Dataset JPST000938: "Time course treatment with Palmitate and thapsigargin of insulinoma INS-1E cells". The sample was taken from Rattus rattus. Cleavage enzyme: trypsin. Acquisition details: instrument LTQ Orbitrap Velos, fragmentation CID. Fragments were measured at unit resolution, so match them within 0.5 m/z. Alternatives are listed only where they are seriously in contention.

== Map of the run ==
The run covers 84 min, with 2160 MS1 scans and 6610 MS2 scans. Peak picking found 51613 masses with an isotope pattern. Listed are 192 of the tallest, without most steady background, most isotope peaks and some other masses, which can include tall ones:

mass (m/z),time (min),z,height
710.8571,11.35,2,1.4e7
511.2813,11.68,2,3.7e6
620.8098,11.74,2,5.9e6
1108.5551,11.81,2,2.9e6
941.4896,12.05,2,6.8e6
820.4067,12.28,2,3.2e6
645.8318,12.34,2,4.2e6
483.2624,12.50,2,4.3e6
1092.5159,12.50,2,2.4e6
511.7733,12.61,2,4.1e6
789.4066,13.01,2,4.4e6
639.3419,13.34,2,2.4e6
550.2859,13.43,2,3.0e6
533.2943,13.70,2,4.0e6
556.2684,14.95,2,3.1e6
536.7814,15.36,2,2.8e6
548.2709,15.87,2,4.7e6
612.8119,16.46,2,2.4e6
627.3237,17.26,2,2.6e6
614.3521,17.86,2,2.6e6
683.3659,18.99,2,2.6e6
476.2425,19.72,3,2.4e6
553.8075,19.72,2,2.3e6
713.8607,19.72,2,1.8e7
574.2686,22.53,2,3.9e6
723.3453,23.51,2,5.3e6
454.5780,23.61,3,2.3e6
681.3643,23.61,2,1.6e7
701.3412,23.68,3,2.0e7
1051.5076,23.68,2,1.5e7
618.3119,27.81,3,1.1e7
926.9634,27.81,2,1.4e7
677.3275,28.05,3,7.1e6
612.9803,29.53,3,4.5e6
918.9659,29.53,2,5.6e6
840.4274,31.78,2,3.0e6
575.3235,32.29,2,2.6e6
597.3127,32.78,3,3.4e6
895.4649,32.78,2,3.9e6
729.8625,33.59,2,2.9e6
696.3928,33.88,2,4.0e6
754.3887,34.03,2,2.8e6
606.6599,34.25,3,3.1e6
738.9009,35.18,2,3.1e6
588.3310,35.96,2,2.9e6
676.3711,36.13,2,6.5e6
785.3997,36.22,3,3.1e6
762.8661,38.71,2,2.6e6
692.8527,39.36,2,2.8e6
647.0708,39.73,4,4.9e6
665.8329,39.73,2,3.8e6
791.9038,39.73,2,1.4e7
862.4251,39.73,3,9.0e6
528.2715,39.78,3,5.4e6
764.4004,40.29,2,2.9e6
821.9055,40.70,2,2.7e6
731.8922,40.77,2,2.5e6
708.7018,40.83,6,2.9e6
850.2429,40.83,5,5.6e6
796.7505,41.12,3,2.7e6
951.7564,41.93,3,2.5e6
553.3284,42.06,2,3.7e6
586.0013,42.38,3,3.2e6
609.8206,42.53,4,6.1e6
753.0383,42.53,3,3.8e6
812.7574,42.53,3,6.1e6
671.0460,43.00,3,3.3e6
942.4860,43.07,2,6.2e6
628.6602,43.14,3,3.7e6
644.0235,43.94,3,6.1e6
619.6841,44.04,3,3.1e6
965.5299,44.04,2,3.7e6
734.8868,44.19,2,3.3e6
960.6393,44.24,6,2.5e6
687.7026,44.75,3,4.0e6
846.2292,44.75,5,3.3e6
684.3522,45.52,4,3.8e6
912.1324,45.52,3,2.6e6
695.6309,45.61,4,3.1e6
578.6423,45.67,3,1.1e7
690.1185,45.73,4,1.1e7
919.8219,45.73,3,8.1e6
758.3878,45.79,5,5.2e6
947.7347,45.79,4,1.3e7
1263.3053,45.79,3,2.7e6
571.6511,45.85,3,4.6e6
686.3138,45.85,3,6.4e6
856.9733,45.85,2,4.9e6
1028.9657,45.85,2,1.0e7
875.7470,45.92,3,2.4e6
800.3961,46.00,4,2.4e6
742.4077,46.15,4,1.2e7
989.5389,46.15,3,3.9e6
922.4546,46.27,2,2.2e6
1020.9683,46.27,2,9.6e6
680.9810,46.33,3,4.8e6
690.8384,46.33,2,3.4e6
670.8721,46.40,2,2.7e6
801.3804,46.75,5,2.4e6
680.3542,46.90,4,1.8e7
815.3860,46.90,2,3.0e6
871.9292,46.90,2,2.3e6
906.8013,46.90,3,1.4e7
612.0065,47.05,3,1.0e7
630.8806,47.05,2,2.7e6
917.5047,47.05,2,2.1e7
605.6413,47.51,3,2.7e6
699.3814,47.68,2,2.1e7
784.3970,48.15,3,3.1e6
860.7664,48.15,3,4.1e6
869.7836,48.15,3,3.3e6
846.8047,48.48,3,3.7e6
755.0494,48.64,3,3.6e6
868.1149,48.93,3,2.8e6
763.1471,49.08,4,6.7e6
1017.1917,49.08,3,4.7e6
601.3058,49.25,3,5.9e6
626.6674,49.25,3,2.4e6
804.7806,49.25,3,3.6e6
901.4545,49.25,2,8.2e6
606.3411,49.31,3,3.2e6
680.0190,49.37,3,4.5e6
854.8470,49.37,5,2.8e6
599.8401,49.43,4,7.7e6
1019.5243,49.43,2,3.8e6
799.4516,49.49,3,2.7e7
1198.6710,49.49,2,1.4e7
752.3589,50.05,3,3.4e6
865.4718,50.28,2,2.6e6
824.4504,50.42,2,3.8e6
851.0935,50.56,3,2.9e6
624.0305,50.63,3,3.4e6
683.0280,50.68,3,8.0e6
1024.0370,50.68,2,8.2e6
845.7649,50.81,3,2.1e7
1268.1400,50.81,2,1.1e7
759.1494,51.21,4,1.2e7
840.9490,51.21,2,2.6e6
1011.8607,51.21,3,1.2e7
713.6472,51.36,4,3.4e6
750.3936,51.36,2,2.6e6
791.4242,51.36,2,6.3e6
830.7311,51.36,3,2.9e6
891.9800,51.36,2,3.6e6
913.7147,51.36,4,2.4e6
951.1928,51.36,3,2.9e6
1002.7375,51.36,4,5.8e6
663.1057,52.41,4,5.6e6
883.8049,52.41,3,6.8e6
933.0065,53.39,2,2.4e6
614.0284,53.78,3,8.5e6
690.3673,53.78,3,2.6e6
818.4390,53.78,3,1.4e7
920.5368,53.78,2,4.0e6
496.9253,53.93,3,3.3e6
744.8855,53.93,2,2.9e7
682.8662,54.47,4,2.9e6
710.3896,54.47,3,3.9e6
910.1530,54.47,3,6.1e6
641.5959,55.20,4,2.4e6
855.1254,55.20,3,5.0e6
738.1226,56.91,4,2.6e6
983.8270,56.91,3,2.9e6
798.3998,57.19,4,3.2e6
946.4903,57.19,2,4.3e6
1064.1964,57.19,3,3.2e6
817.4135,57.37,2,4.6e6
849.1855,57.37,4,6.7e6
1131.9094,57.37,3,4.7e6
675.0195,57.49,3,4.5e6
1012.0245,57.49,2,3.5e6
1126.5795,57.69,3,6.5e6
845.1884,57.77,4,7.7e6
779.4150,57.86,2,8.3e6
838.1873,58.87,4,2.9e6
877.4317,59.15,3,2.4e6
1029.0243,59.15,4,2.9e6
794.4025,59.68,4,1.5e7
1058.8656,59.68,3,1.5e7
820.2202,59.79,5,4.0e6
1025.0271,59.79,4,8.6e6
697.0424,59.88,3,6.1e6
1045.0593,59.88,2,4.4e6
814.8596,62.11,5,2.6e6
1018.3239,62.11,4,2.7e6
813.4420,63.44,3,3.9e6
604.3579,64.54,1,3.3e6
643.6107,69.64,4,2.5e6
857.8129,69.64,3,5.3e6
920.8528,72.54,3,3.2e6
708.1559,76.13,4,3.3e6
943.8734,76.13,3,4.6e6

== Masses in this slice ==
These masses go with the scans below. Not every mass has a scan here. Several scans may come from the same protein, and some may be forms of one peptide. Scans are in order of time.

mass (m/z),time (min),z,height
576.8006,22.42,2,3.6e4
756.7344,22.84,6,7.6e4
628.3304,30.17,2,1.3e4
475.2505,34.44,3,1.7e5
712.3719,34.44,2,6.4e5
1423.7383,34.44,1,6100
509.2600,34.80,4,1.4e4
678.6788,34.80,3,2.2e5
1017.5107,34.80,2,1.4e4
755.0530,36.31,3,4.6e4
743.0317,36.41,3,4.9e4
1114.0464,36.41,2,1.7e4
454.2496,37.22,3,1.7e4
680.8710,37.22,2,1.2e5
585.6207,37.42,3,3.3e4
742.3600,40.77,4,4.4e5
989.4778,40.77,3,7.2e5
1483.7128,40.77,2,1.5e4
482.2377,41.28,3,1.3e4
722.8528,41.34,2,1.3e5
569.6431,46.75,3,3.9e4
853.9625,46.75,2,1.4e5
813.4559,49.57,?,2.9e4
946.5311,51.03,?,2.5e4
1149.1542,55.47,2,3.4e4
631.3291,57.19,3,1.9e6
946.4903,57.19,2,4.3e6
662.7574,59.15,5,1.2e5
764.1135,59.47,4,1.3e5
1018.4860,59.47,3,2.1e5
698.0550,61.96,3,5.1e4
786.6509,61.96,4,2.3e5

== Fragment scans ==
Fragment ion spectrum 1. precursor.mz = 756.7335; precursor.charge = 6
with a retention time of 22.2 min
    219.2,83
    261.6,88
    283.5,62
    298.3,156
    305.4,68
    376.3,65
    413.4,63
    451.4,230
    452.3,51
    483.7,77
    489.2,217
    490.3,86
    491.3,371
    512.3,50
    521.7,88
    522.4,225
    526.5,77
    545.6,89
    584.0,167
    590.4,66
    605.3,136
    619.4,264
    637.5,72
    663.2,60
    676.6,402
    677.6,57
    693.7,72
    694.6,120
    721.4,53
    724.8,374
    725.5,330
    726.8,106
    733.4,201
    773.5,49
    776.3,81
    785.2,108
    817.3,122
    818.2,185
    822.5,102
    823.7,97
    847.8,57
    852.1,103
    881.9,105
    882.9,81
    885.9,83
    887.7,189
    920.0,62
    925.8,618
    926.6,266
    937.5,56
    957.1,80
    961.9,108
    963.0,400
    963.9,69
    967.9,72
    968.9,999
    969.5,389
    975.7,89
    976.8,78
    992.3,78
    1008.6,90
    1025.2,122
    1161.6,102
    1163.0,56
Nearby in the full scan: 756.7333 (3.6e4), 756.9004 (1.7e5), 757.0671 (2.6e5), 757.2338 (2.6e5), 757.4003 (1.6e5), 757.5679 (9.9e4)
Top candidate: not identified

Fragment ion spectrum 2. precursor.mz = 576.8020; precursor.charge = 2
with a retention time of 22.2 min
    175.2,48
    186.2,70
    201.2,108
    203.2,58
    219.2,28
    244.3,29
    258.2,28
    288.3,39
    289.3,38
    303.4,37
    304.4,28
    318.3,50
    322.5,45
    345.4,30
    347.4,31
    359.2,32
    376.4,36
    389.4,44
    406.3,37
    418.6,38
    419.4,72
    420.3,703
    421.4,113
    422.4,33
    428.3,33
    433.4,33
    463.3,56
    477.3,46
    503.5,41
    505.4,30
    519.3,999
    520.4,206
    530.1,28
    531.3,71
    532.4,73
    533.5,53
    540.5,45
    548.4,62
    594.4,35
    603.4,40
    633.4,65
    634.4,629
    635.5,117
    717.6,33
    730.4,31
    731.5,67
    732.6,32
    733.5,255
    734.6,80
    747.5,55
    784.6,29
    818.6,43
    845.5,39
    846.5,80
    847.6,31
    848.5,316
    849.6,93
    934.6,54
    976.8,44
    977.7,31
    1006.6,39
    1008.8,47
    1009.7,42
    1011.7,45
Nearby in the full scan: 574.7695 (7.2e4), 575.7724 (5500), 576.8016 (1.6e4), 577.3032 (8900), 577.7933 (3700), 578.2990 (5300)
Top candidate: [iTRAQ8plex]-DVDLAC[Carbamidomethyl]R
Match probability: 50%
Close rivals: [iTRAQ8plex]-DVDIAC[Carbamidomethyl]R - 50%
Protein: Adhesion G protein-coupled receptor B1 (Adgrb1, C0HL12, Rattus norvegicus)
Labelled peaks (top candidate): 175.2 [y1], 406.3 [y3], 420.3 [b1], 421.4 [b1+i], 519.3 [y4], 520.4 [y4+i], 634.4 [y5 or b3], 733.5 [y6], 734.6 [y6+i], 747.5 [b4], 818.6 [b5]

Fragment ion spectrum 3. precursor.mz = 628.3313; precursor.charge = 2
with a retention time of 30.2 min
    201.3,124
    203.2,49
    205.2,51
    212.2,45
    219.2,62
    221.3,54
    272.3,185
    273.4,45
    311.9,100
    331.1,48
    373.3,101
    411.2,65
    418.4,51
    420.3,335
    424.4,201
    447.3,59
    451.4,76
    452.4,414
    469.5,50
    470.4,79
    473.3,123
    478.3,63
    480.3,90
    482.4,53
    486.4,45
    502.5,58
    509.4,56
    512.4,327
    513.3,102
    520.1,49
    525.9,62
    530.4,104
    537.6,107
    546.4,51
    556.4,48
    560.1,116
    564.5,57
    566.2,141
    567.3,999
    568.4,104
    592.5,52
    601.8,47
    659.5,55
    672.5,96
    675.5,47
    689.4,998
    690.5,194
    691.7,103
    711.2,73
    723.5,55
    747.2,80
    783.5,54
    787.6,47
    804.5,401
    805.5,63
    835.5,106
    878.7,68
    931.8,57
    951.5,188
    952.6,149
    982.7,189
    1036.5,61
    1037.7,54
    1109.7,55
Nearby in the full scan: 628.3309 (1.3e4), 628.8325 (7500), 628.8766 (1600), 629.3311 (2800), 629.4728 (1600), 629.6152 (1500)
Top candidate: [iTRAQ8plex]-FDSEGQLR
Match probability: 90%
Protein: Phosphoenolpyruvate carboxykinase [GTP], mitochondrial (Pck2, F1LQJ7, Rattus norvegicus)
Labelled peaks: 424.4 [a1], 452.4 [b1], 473.3 [y4], 567.3 [b2], 568.4 [b2+i], 672.5 [y6-17], 689.4 [y6], 690.5 [y6+i], 783.5 [b4], 804.5 [y7], 805.5 [y7+i], 951.5 [b6-17]

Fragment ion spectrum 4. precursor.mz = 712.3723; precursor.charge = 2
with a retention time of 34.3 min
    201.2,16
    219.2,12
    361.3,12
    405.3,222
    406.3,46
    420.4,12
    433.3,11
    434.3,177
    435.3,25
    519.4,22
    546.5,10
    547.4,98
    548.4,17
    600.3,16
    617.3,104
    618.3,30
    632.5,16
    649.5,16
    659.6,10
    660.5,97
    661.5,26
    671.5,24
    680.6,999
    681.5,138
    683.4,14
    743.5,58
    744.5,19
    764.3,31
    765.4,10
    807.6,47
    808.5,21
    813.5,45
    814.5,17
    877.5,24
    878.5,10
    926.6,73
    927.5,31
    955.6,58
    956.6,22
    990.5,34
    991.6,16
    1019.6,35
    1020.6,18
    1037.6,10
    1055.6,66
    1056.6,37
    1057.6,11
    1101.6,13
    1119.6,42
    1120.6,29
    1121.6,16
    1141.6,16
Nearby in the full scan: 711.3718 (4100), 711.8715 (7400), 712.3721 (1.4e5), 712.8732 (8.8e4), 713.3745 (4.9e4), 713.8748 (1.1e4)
Top candidate: [iTRAQ8plex]-ELLM[Oxidation]PDTER
Match probability: 99%
Protein: Importin 4 (Predicted), isoform CRA_b (Ipo4, A6KH24, Rattus norvegicus)
Labelled peaks: 405.3 [y3], 434.3 [b1], 435.3 [b1+i], 519.4 [a2], 547.4 [b2], 548.4 [b2+i], 617.3 [y5], 618.3 [y5+i], 660.5 [b3], 661.5 [b3+i], 764.3 [y6], 765.4 [y6+i], 807.6 [b4], 808.5 [b4+i], 877.5 [y7], 878.5 [y7+i], 990.5 [y8], 1019.6 [b6], 1020.6 [b6+i], 1120.6 [b7], 1121.6 [b7+i]

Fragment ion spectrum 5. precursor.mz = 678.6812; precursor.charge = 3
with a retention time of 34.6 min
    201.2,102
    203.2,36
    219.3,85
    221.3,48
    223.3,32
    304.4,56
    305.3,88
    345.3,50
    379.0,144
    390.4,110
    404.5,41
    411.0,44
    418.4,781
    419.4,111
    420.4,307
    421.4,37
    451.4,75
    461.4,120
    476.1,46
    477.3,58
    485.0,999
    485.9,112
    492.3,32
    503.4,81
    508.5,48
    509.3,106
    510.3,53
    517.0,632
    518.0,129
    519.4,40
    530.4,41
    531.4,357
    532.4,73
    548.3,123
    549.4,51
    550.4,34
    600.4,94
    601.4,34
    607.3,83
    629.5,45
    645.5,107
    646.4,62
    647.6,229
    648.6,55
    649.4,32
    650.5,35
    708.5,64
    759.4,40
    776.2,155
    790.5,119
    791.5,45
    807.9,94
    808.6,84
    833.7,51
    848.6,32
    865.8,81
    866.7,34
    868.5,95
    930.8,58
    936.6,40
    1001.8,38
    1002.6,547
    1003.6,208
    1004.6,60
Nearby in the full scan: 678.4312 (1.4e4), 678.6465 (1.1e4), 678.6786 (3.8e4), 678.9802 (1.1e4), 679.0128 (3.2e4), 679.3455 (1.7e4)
Top candidate: [iTRAQ8plex]-DGAELPDPDRM[Oxidation]VVSGR
Match probability: 85%
Close rivals: anything else - 15%
Protein: Cell adhesion molecule 2 (Cadm2, Q1WIM2, Rattus norvegicus)
Labelled peaks: 418.4 [y4], 419.4 [y4+i], 420.4 [b1], 421.4 [b1+i], 477.3 [b2], 517.0 [y9^2], 530.4 [b3-18], 548.3 [b3], 549.4 [b3+i], 759.4 [b11^2], 790.5 [b5], 791.5 [b5+i], 807.9 [y15^2], 930.8 [b15^2], 1002.6 [b7], 1003.6 [b7+i]

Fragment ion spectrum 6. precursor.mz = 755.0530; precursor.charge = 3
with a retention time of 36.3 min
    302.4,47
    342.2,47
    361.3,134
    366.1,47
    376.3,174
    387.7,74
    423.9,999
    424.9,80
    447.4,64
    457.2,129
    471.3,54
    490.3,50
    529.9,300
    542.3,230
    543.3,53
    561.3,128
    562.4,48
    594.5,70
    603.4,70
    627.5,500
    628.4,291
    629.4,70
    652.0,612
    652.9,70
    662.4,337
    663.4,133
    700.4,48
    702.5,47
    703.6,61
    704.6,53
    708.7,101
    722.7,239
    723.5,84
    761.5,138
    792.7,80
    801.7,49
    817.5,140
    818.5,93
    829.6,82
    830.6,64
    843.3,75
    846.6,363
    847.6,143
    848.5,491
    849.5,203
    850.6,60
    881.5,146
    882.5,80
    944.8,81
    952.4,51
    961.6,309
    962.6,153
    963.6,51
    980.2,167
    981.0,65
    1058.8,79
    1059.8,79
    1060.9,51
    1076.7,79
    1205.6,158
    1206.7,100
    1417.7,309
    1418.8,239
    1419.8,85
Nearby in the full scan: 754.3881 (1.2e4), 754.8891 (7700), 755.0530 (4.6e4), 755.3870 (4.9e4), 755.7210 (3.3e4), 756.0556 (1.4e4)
Top candidate: [iTRAQ8plex]-AARQDPDEDISVTAESVR
Match probability: 99%
Protein: Mitogen-activated protein kinase kinase kinase 11 (Map3k11, Q66HA1, Rattus norvegicus)
Labelled peaks: 302.4 [b3^2], 361.3 [y3], 376.3 [b1], 423.9 [b5^2], 447.4 [b2], 490.3 [y4], 529.9 [b7^2 or y10-18^2], 561.3 [y5], 562.4 [y5+i], 652.0 [b9^2], 662.4 [y6], 663.4 [y6+i], 703.6 [a4], 708.7 [b10^2], 761.5 [y7], 792.7 [b12-18^2], 801.7 [b12^2], 846.6 [b5], 847.6 [b5+i], 848.5 [y8], 849.5 [y8+i], 944.8 [y17^2], 961.6 [y9], 962.6 [y9+i], 1076.7 [y10], 1205.6 [y11], 1206.7 [y11+i], 1417.7 [y13], 1418.8 [y13+i]

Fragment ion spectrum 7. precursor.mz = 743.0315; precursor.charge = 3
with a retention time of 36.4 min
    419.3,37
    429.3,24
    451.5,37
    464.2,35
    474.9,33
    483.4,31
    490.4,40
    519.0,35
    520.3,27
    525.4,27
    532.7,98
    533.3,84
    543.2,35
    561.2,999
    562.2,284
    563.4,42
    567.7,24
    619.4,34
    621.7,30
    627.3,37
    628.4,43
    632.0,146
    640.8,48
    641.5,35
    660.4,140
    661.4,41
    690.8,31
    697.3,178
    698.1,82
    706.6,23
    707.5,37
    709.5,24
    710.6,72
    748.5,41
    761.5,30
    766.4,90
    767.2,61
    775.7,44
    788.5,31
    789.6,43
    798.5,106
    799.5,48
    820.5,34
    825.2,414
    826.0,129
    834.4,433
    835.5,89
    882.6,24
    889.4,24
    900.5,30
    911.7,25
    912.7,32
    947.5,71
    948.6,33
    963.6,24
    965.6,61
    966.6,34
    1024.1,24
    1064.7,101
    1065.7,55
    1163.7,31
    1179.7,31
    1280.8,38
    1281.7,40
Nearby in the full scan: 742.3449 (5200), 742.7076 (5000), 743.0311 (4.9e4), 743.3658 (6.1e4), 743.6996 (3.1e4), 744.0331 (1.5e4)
Top candidate: [iTRAQ8plex]-NAEM[Oxidation]AQVSEISSVPSSDR
Match probability: 99%
Protein: Sacsin (Sacs, D4A1D3, Rattus norvegicus)
Labelled peaks: 419.3 [b1], 464.2 [y4], 490.4 [b2], 532.7 [b7^2], 561.2 [y5], 562.2 [y5+i], 619.4 [b3], 632.0 [y12^2 or b9-18^2], 660.4 [y6], 661.4 [y6+i], 697.3 [b10^2], 748.5 [b4-18], 766.4 [b4], 820.5 [b5-17], 825.2 [b13-18^2], 834.4 [y8], 835.5 [y8+i], 965.6 [b6], 966.6 [b6+i], 1064.7 [b7], 1065.7 [b7+i], 1163.7 [y11], 1280.8 [b9]

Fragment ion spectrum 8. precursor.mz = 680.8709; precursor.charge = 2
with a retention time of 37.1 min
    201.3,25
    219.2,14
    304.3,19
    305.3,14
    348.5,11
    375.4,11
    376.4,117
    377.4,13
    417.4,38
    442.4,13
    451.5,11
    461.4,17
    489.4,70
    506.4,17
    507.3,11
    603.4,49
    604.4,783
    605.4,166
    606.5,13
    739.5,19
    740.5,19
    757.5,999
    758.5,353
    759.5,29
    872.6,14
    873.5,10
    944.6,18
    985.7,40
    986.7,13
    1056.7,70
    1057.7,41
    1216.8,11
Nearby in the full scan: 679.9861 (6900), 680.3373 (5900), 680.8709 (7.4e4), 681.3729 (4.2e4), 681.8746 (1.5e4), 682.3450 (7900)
Top candidate: [iTRAQ8plex]-ALDPGGELER
Match probability: 99%
Protein: Vacuolar ATPase assembly protein VMA12 (Vma12, Q5BK13, Rattus norvegicus)
Labelled peaks: 304.3 [y2], 376.4 [b1], 377.4 [b1+i], 417.4 [y3], 461.4 [a2], 489.4 [b2], 603.4 [y5], 604.4 [b3], 605.4 [b3+i], 757.5 [y7], 944.6 [b7], 985.7 [y9], 986.7 [y9+i], 1057.7 [b8]

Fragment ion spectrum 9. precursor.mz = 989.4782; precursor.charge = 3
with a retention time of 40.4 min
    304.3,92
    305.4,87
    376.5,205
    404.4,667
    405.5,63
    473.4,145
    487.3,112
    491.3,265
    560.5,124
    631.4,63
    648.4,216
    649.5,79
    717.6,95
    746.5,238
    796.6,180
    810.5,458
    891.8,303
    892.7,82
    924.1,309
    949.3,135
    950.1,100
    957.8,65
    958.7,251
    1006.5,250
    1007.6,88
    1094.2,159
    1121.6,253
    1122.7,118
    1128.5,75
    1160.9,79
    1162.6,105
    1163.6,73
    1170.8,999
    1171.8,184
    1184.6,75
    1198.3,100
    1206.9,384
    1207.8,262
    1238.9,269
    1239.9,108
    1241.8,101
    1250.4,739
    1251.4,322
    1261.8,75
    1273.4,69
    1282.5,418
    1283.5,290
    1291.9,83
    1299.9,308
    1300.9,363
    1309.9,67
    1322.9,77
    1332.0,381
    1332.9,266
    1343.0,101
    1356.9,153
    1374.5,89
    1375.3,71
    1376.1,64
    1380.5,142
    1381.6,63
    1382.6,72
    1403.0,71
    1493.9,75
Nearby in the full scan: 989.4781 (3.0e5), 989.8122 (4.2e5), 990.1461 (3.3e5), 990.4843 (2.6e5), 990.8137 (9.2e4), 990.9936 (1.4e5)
Top candidate: [iTRAQ8plex]-VSPESSDDTSTTIVYRM[Oxidation]ESLGERS
Match probability: 90%
Protein: Isoform 2 of Glutaminase kidney isoform, mitochondrial (Gls, P13264-2, Rattus norvegicus)
Labelled peaks: 404.4 [b1], 405.5 [b1+i], 473.4 [b2-18], 491.3 [b2], 560.5 [a3], 631.4 [y6-17], 648.4 [y6], 649.5 [y6+i], 1006.5 [b7], 1007.6 [b7+i], 1121.6 [b8], 1122.7 [b8+i], 1238.9 [y22^2], 1282.5 [y23^2], 1493.9 [b12-18]

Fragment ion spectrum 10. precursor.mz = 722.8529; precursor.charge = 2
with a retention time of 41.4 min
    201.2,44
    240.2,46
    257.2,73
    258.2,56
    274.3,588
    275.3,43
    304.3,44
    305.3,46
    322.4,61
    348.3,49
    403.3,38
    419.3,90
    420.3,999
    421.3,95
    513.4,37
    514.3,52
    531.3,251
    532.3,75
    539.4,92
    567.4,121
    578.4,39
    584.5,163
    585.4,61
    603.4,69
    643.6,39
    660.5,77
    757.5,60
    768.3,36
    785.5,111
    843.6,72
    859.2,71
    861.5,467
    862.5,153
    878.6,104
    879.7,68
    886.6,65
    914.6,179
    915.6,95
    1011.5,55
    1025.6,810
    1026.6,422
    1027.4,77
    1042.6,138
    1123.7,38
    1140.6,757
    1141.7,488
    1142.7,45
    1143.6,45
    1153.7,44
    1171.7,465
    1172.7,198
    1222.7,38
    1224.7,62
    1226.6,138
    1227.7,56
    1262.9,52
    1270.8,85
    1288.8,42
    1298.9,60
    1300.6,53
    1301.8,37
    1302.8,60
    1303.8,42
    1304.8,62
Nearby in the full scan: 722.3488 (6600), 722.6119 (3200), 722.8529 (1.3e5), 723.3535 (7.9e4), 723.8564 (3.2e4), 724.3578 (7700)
Top candidate: [iTRAQ8plex]-DFW[Dioxidation]EQEVR
Match probability: 90%
Protein: Phosphoenolpyruvate carboxykinase [GTP], mitochondrial (Pck2, F1LQJ7, Rattus norvegicus)
Labelled peaks: 274.3 [y2], 403.3 [y3], 420.3 [b1], 421.3 [b1+i], 514.3 [y4-17], 531.3 [y4], 532.3 [y4+i], 539.4 [a2], 567.4 [b2], 660.5 [y5], 757.5 [a3], 785.5 [b3], 861.5 [y6-17], 862.5 [y6-17+i], 878.6 [y6], 879.7 [y6+i], 886.6 [a4], 914.6 [b4], 915.6 [b4+i], 1025.6 [y7], 1026.6 [y7+i], 1042.6 [b5], 1143.6 [a6], 1153.7 [b6-18], 1171.7 [b6], 1172.7 [b6+i], 1270.8 [b7]

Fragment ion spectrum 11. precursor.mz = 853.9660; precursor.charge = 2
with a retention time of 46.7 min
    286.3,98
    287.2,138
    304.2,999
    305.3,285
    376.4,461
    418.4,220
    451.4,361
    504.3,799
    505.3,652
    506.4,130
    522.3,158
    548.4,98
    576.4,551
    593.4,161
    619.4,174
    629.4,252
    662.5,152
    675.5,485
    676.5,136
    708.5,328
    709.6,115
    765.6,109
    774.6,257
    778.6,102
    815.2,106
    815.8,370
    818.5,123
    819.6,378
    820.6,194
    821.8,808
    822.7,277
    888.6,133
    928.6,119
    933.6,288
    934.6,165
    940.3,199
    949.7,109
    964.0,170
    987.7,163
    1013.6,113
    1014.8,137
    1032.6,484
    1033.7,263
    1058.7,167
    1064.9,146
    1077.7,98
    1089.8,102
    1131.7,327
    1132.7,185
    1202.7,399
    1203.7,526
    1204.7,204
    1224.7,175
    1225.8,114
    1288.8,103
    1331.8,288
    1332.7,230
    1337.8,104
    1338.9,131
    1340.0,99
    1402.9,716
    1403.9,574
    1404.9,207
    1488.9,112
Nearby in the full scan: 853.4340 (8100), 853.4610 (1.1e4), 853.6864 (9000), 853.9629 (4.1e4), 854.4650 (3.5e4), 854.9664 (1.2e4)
Top candidate: [iTRAQ8plex]-AEAVVNTVDISER
Match probability: 99%
Protein: pre-rRNA 2'-O-ribose RNA methyltransferase FTSJ3 (Ftsj3, Q5RJT2, Rattus norvegicus)
Labelled peaks: 286.3 [y2-18], 287.2 [y2-17], 304.2 [y2], 376.4 [b1], 504.3 [y4], 548.4 [a3], 576.4 [b3], 619.4 [y5], 675.5 [b4], 676.5 [b4+i], 774.6 [b5], 819.6 [y7], 820.6 [y7+i], 888.6 [b6], 933.6 [y8], 934.6 [y8+i], 1032.6 [y9], 1033.7 [y9+i], 1131.7 [y10], 1132.7 [y10+i], 1202.7 [y11], 1203.7 [b9], 1204.7 [b9+i], 1288.8 [a10], 1331.8 [y12], 1332.7 [y12+i]

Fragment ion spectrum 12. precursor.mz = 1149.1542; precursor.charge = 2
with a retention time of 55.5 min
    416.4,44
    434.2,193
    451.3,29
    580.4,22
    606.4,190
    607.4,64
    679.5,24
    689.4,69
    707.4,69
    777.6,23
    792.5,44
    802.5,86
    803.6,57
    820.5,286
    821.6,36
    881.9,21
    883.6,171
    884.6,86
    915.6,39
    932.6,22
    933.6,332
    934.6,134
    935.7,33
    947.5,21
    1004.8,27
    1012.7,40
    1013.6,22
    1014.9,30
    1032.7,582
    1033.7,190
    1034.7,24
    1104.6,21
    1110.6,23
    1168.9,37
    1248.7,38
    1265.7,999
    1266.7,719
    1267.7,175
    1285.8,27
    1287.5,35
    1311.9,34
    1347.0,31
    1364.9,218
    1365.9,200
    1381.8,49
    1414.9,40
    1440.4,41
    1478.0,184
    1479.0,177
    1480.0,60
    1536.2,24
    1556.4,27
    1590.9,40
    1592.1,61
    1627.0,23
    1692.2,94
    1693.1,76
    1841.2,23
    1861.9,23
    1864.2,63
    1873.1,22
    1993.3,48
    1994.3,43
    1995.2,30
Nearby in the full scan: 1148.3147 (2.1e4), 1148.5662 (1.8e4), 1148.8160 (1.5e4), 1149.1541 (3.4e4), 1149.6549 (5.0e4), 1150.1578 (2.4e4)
Top candidate: [iTRAQ8plex]-EGDTIIVPGVEGPIVTQIR
Match probability: 99%
Protein: Eukaryotic translation initiation factor 5B (Eif5b, B2GUV7, Rattus norvegicus)
Labelled peaks: 416.4 [y3], 434.2 [b1], 606.4 [b3], 607.4 [b3+i], 679.5 [a4], 689.4 [b4-18], 707.4 [b4], 792.5 [a5], 802.5 [b5-18], 803.6 [b5-18+i], 820.5 [b5], 821.6 [b5+i], 883.6 [y8], 884.6 [y8+i], 915.6 [b6-18], 932.6 [y18^2], 933.6 [b6], 934.6 [b6+i], 1012.7 [y9], 1013.6 [y9+i], 1032.7 [b7], 1033.7 [b7+i], 1248.7 [y12-17], 1265.7 [y12], 1266.7 [y12+i], 1285.8 [b10], 1347.0 [y13-18], 1364.9 [y13], 1365.9 [y13+i], 1414.9 [b11], 1478.0 [y14], 1479.0 [y14+i], 1590.9 [y15], 1692.2 [y16], 1693.1 [y16+i], 1993.3 [b17-17], 1994.3 [b17-17+i]

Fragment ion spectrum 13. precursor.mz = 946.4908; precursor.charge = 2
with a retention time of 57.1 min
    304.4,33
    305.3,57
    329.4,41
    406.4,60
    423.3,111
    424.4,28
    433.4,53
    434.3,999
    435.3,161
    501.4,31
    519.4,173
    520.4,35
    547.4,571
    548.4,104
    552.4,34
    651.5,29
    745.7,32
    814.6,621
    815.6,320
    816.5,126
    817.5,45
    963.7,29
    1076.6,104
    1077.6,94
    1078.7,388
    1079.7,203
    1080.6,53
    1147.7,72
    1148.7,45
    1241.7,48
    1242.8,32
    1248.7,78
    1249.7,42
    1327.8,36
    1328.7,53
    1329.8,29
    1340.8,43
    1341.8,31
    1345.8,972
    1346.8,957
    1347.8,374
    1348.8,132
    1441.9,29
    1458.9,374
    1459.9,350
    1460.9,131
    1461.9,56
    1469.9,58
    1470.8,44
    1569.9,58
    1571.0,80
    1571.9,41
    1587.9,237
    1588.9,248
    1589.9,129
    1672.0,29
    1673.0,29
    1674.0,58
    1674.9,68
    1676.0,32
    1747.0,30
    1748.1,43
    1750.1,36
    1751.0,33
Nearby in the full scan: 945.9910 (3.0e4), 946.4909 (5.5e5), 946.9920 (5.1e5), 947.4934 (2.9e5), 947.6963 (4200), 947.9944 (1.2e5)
Top candidate: [iTRAQ8plex]-ELPTAFDYVEFTR
Match probability: 99%
Protein: Spectrin alpha chain, non-erythrocytic 1 (Sptan1, P16086, Rattus norvegicus)
Labelled peaks: 423.3 [y3], 424.4 [y3+i], 434.3 [b1], 435.3 [b1+i], 519.4 [a2], 547.4 [b2], 548.4 [b2+i], 552.4 [y4], 651.5 [y5], 814.6 [y6], 815.6 [y6+i], 816.5 [b5], 817.5 [b5+i], 963.7 [b6], 1076.6 [y8], 1078.7 [b7], 1079.7 [b7+i], 1147.7 [y9], 1148.7 [y9+i], 1241.7 [b8], 1242.8 [b8+i], 1248.7 [y10], 1249.7 [y10+i], 1327.8 [y11-18], 1328.7 [y11-17], 1329.8 [y11-17+i], 1340.8 [b9], 1341.8 [b9+i], 1345.8 [y11], 1346.8 [y11+i], 1458.9 [y12], 1459.9 [y12+i], 1469.9 [b10], 1470.8 [b10+i]

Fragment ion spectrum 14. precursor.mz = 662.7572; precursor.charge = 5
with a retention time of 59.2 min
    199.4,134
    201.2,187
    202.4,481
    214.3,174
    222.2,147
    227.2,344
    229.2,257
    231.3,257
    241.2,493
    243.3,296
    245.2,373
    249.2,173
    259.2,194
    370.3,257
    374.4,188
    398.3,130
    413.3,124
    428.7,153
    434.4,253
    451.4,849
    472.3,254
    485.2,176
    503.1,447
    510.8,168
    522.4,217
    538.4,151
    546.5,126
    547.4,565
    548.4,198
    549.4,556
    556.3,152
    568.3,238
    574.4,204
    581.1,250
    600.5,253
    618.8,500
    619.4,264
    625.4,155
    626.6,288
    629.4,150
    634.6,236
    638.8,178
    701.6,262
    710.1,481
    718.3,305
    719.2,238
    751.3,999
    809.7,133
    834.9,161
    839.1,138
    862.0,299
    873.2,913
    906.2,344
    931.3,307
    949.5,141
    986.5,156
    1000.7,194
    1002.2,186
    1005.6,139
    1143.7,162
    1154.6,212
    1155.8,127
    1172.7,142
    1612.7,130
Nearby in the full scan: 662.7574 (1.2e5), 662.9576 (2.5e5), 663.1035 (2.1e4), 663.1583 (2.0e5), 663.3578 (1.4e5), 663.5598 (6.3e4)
Top candidate: [iTRAQ8plex]-EILEESLRLLDEEEATDNDLRAK[iTRAQ8plex]
Match probability: 99%
Protein: Programmed cell death 6-interacting protein (Pdcd6ip, Q9QZA2, Rattus norvegicus)
Labelled peaks: 434.4 [b1], 451.4 [y1], 510.8 [y6^2], 522.4 [y2], 547.4 [b2], 548.4 [b2+i], 568.3 [y7^2], 618.8 [y8^2], 751.3 [b10^2], 839.1 [y12-18^2], 873.2 [b12^2], 1002.2 [b14^2], 1005.6 [b6]

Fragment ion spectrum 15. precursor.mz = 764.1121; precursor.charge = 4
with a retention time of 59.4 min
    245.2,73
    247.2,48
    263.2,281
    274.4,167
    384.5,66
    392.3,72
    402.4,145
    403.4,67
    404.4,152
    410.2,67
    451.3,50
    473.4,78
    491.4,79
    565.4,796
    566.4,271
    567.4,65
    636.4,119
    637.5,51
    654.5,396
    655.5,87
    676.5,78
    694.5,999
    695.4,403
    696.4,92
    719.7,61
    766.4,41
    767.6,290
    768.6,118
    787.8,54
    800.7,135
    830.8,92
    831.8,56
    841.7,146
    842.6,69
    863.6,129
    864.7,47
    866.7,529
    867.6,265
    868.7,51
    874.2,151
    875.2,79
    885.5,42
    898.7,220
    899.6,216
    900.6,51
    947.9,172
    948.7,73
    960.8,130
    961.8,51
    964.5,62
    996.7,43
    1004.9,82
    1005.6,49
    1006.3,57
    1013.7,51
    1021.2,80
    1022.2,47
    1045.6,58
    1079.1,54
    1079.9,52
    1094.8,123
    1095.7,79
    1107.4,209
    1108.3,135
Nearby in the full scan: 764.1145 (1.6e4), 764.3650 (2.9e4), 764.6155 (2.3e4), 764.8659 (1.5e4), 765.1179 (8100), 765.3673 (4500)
Top candidate: [iTRAQ8plex]-VSYLVFDEADRM[Oxidation]FDM[Oxidation]GFEYQVR
Match probability: 99%
Protein: ATP-dependent RNA helicase DDX42 (Ddx42, A0A8I5ZLP6, Rattus norvegicus)
Labelled peaks: 274.4 [y2], 402.4 [y3], 404.4 [b1], 473.4 [b2-18], 491.4 [b2], 565.4 [y4], 566.4 [y4+i], 636.4 [b3-18], 637.5 [b3-18+i], 654.5 [b3], 655.5 [b3+i], 676.5 [y5-18], 694.5 [y5], 695.4 [y5+i], 767.6 [b4], 768.6 [b4+i], 800.7 [b11^2], 841.7 [y6], 842.6 [y6+i], 863.6 [y13^2], 866.7 [b5], 867.6 [b5+i], 874.2 [b12^2], 898.7 [y7], 947.9 [b13^2], 1004.9 [b14^2], 1013.7 [b6], 1021.2 [y16^2], 1045.6 [y8], 1094.8 [y17^2], 1107.4 [b16^2]

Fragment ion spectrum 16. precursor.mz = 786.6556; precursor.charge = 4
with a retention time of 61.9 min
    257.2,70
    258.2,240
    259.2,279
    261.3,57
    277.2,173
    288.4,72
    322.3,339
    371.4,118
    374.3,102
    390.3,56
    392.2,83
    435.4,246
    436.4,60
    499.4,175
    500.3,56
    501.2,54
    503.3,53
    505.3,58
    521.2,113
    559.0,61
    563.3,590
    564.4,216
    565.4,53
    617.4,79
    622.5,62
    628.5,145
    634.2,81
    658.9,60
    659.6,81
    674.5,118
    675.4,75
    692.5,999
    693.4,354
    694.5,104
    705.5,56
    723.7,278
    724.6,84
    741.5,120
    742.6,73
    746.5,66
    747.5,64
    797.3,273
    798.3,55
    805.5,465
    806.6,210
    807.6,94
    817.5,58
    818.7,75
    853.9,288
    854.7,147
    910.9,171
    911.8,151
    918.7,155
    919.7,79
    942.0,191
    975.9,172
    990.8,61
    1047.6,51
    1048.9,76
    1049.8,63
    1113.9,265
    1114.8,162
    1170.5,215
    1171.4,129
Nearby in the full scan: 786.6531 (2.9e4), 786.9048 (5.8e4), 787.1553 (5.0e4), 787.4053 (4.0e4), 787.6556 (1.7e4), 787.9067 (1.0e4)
Top candidate: [iTRAQ8plex]-AEVNRIESLEFLDEM[Oxidation]ELLEQLM[Oxidation]R
Match probability: 99%
Protein: Leucine carboxyl methyltransferase 1 (Lcmt1, Q6P4Z6, Rattus norvegicus)
Labelled peaks: 322.3 [y2], 435.4 [y3], 436.4 [y3+i], 505.3 [b2], 559.0 [b7^2], 563.3 [y4], 564.4 [y4+i], 658.9 [b9^2], 674.5 [y5-18], 692.5 [y5], 693.4 [y5+i], 723.7 [b10^2], 797.3 [b11^2], 805.5 [y6], 806.6 [y6+i], 853.9 [b12^2], 918.7 [y7], 919.7 [y7+i], 975.9 [b14^2], 1047.6 [y8], 1113.9 [b16^2], 1170.5 [b17^2]

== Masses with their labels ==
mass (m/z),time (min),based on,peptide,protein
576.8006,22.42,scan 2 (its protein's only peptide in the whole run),[iTRAQ8plex]-DVDLAC[Carbamidomethyl]R (I or L uncertain),Adgrb1 (rests on one peptide)
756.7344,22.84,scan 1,unknown,-
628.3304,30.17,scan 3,[iTRAQ8plex]-FDSEGQLR,Pck2
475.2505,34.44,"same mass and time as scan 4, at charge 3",[iTRAQ8plex]-ELLM[Oxidation]PDTER,Ipo4
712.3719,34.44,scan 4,[iTRAQ8plex]-ELLM[Oxidation]PDTER,Ipo4
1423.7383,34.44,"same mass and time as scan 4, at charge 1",[iTRAQ8plex]-ELLM[Oxidation]PDTER,Ipo4
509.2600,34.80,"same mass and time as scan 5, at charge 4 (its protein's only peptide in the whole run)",[iTRAQ8plex]-DGAELPDPDRM[Oxidation]VVSGR,Cadm2 (rests on one peptide)
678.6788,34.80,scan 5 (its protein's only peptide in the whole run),[iTRAQ8plex]-DGAELPDPDRM[Oxidation]VVSGR,Cadm2 (rests on one peptide)
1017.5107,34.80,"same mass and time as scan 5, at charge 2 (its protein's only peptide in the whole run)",[iTRAQ8plex]-DGAELPDPDRM[Oxidation]VVSGR,Cadm2 (rests on one peptide)
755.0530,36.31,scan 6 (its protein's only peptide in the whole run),[iTRAQ8plex]-AARQDPDEDISVTAESVR,Map3k11 (rests on one peptide)
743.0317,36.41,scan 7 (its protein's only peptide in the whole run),[iTRAQ8plex]-NAEM[Oxidation]AQVSEISSVPSSDR,Sacs (rests on one peptide)
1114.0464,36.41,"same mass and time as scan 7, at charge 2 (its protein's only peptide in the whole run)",[iTRAQ8plex]-NAEM[Oxidation]AQVSEISSVPSSDR,Sacs (rests on one peptide)
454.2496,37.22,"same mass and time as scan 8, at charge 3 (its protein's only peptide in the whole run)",[iTRAQ8plex]-ALDPGGELER,Vma12 (rests on one peptide)
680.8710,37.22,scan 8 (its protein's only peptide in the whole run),[iTRAQ8plex]-ALDPGGELER,Vma12 (rests on one peptide)
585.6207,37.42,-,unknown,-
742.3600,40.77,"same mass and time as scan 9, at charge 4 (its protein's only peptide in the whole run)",[iTRAQ8plex]-VSPESSDDTSTTIVYRM[Oxidation]ESLGERS,Gls (rests on one peptide)
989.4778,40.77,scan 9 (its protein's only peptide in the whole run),[iTRAQ8plex]-VSPESSDDTSTTIVYRM[Oxidation]ESLGERS,Gls (rests on one peptide)
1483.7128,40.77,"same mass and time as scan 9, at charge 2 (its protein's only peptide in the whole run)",[iTRAQ8plex]-VSPESSDDTSTTIVYRM[Oxidation]ESLGERS,Gls (rests on one peptide)
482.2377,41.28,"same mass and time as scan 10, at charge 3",[iTRAQ8plex]-DFW[Dioxidation]EQEVR,Pck2
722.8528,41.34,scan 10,[iTRAQ8plex]-DFW[Dioxidation]EQEVR,Pck2
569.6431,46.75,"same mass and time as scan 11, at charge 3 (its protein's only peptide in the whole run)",[iTRAQ8plex]-AEAVVNTVDISER,Ftsj3 (rests on one peptide)
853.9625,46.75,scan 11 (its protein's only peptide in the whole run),[iTRAQ8plex]-AEAVVNTVDISER,Ftsj3 (rests on one peptide)
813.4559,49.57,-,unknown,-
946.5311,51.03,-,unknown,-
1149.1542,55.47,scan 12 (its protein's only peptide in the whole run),[iTRAQ8plex]-EGDTIIVPGVEGPIVTQIR,Eif5b (rests on one peptide)
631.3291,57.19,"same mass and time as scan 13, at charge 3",[iTRAQ8plex]-ELPTAFDYVEFTR,Sptan1
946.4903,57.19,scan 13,[iTRAQ8plex]-ELPTAFDYVEFTR,Sptan1
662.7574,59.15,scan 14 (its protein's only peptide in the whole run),[iTRAQ8plex]-EILEESLRLLDEEEATDNDLRAK[iTRAQ8plex],Pdcd6ip (rests on one peptide)
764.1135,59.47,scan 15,[iTRAQ8plex]-VSYLVFDEADRM[Oxidation]FDM[Oxidation]GFEYQVR,Ddx42
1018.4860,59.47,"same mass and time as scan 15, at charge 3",[iTRAQ8plex]-VSYLVFDEADRM[Oxidation]FDM[Oxidation]GFEYQVR,Ddx42
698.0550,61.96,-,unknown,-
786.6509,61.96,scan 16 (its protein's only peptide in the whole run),[iTRAQ8plex]-AEVNRIESLEFLDEM[Oxidation]ELLEQLM[Oxidation]R,Lcmt1 (rests on one peptide)

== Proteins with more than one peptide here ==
- Scans 3 and 10: 2 peptides of Phosphoenolpyruvate carboxykinase [GTP], mitochondrial (Pck2, F1LQJ7, Rattus norvegicus). These scans cover residues 362-369 and 628-635 of its 667 residues.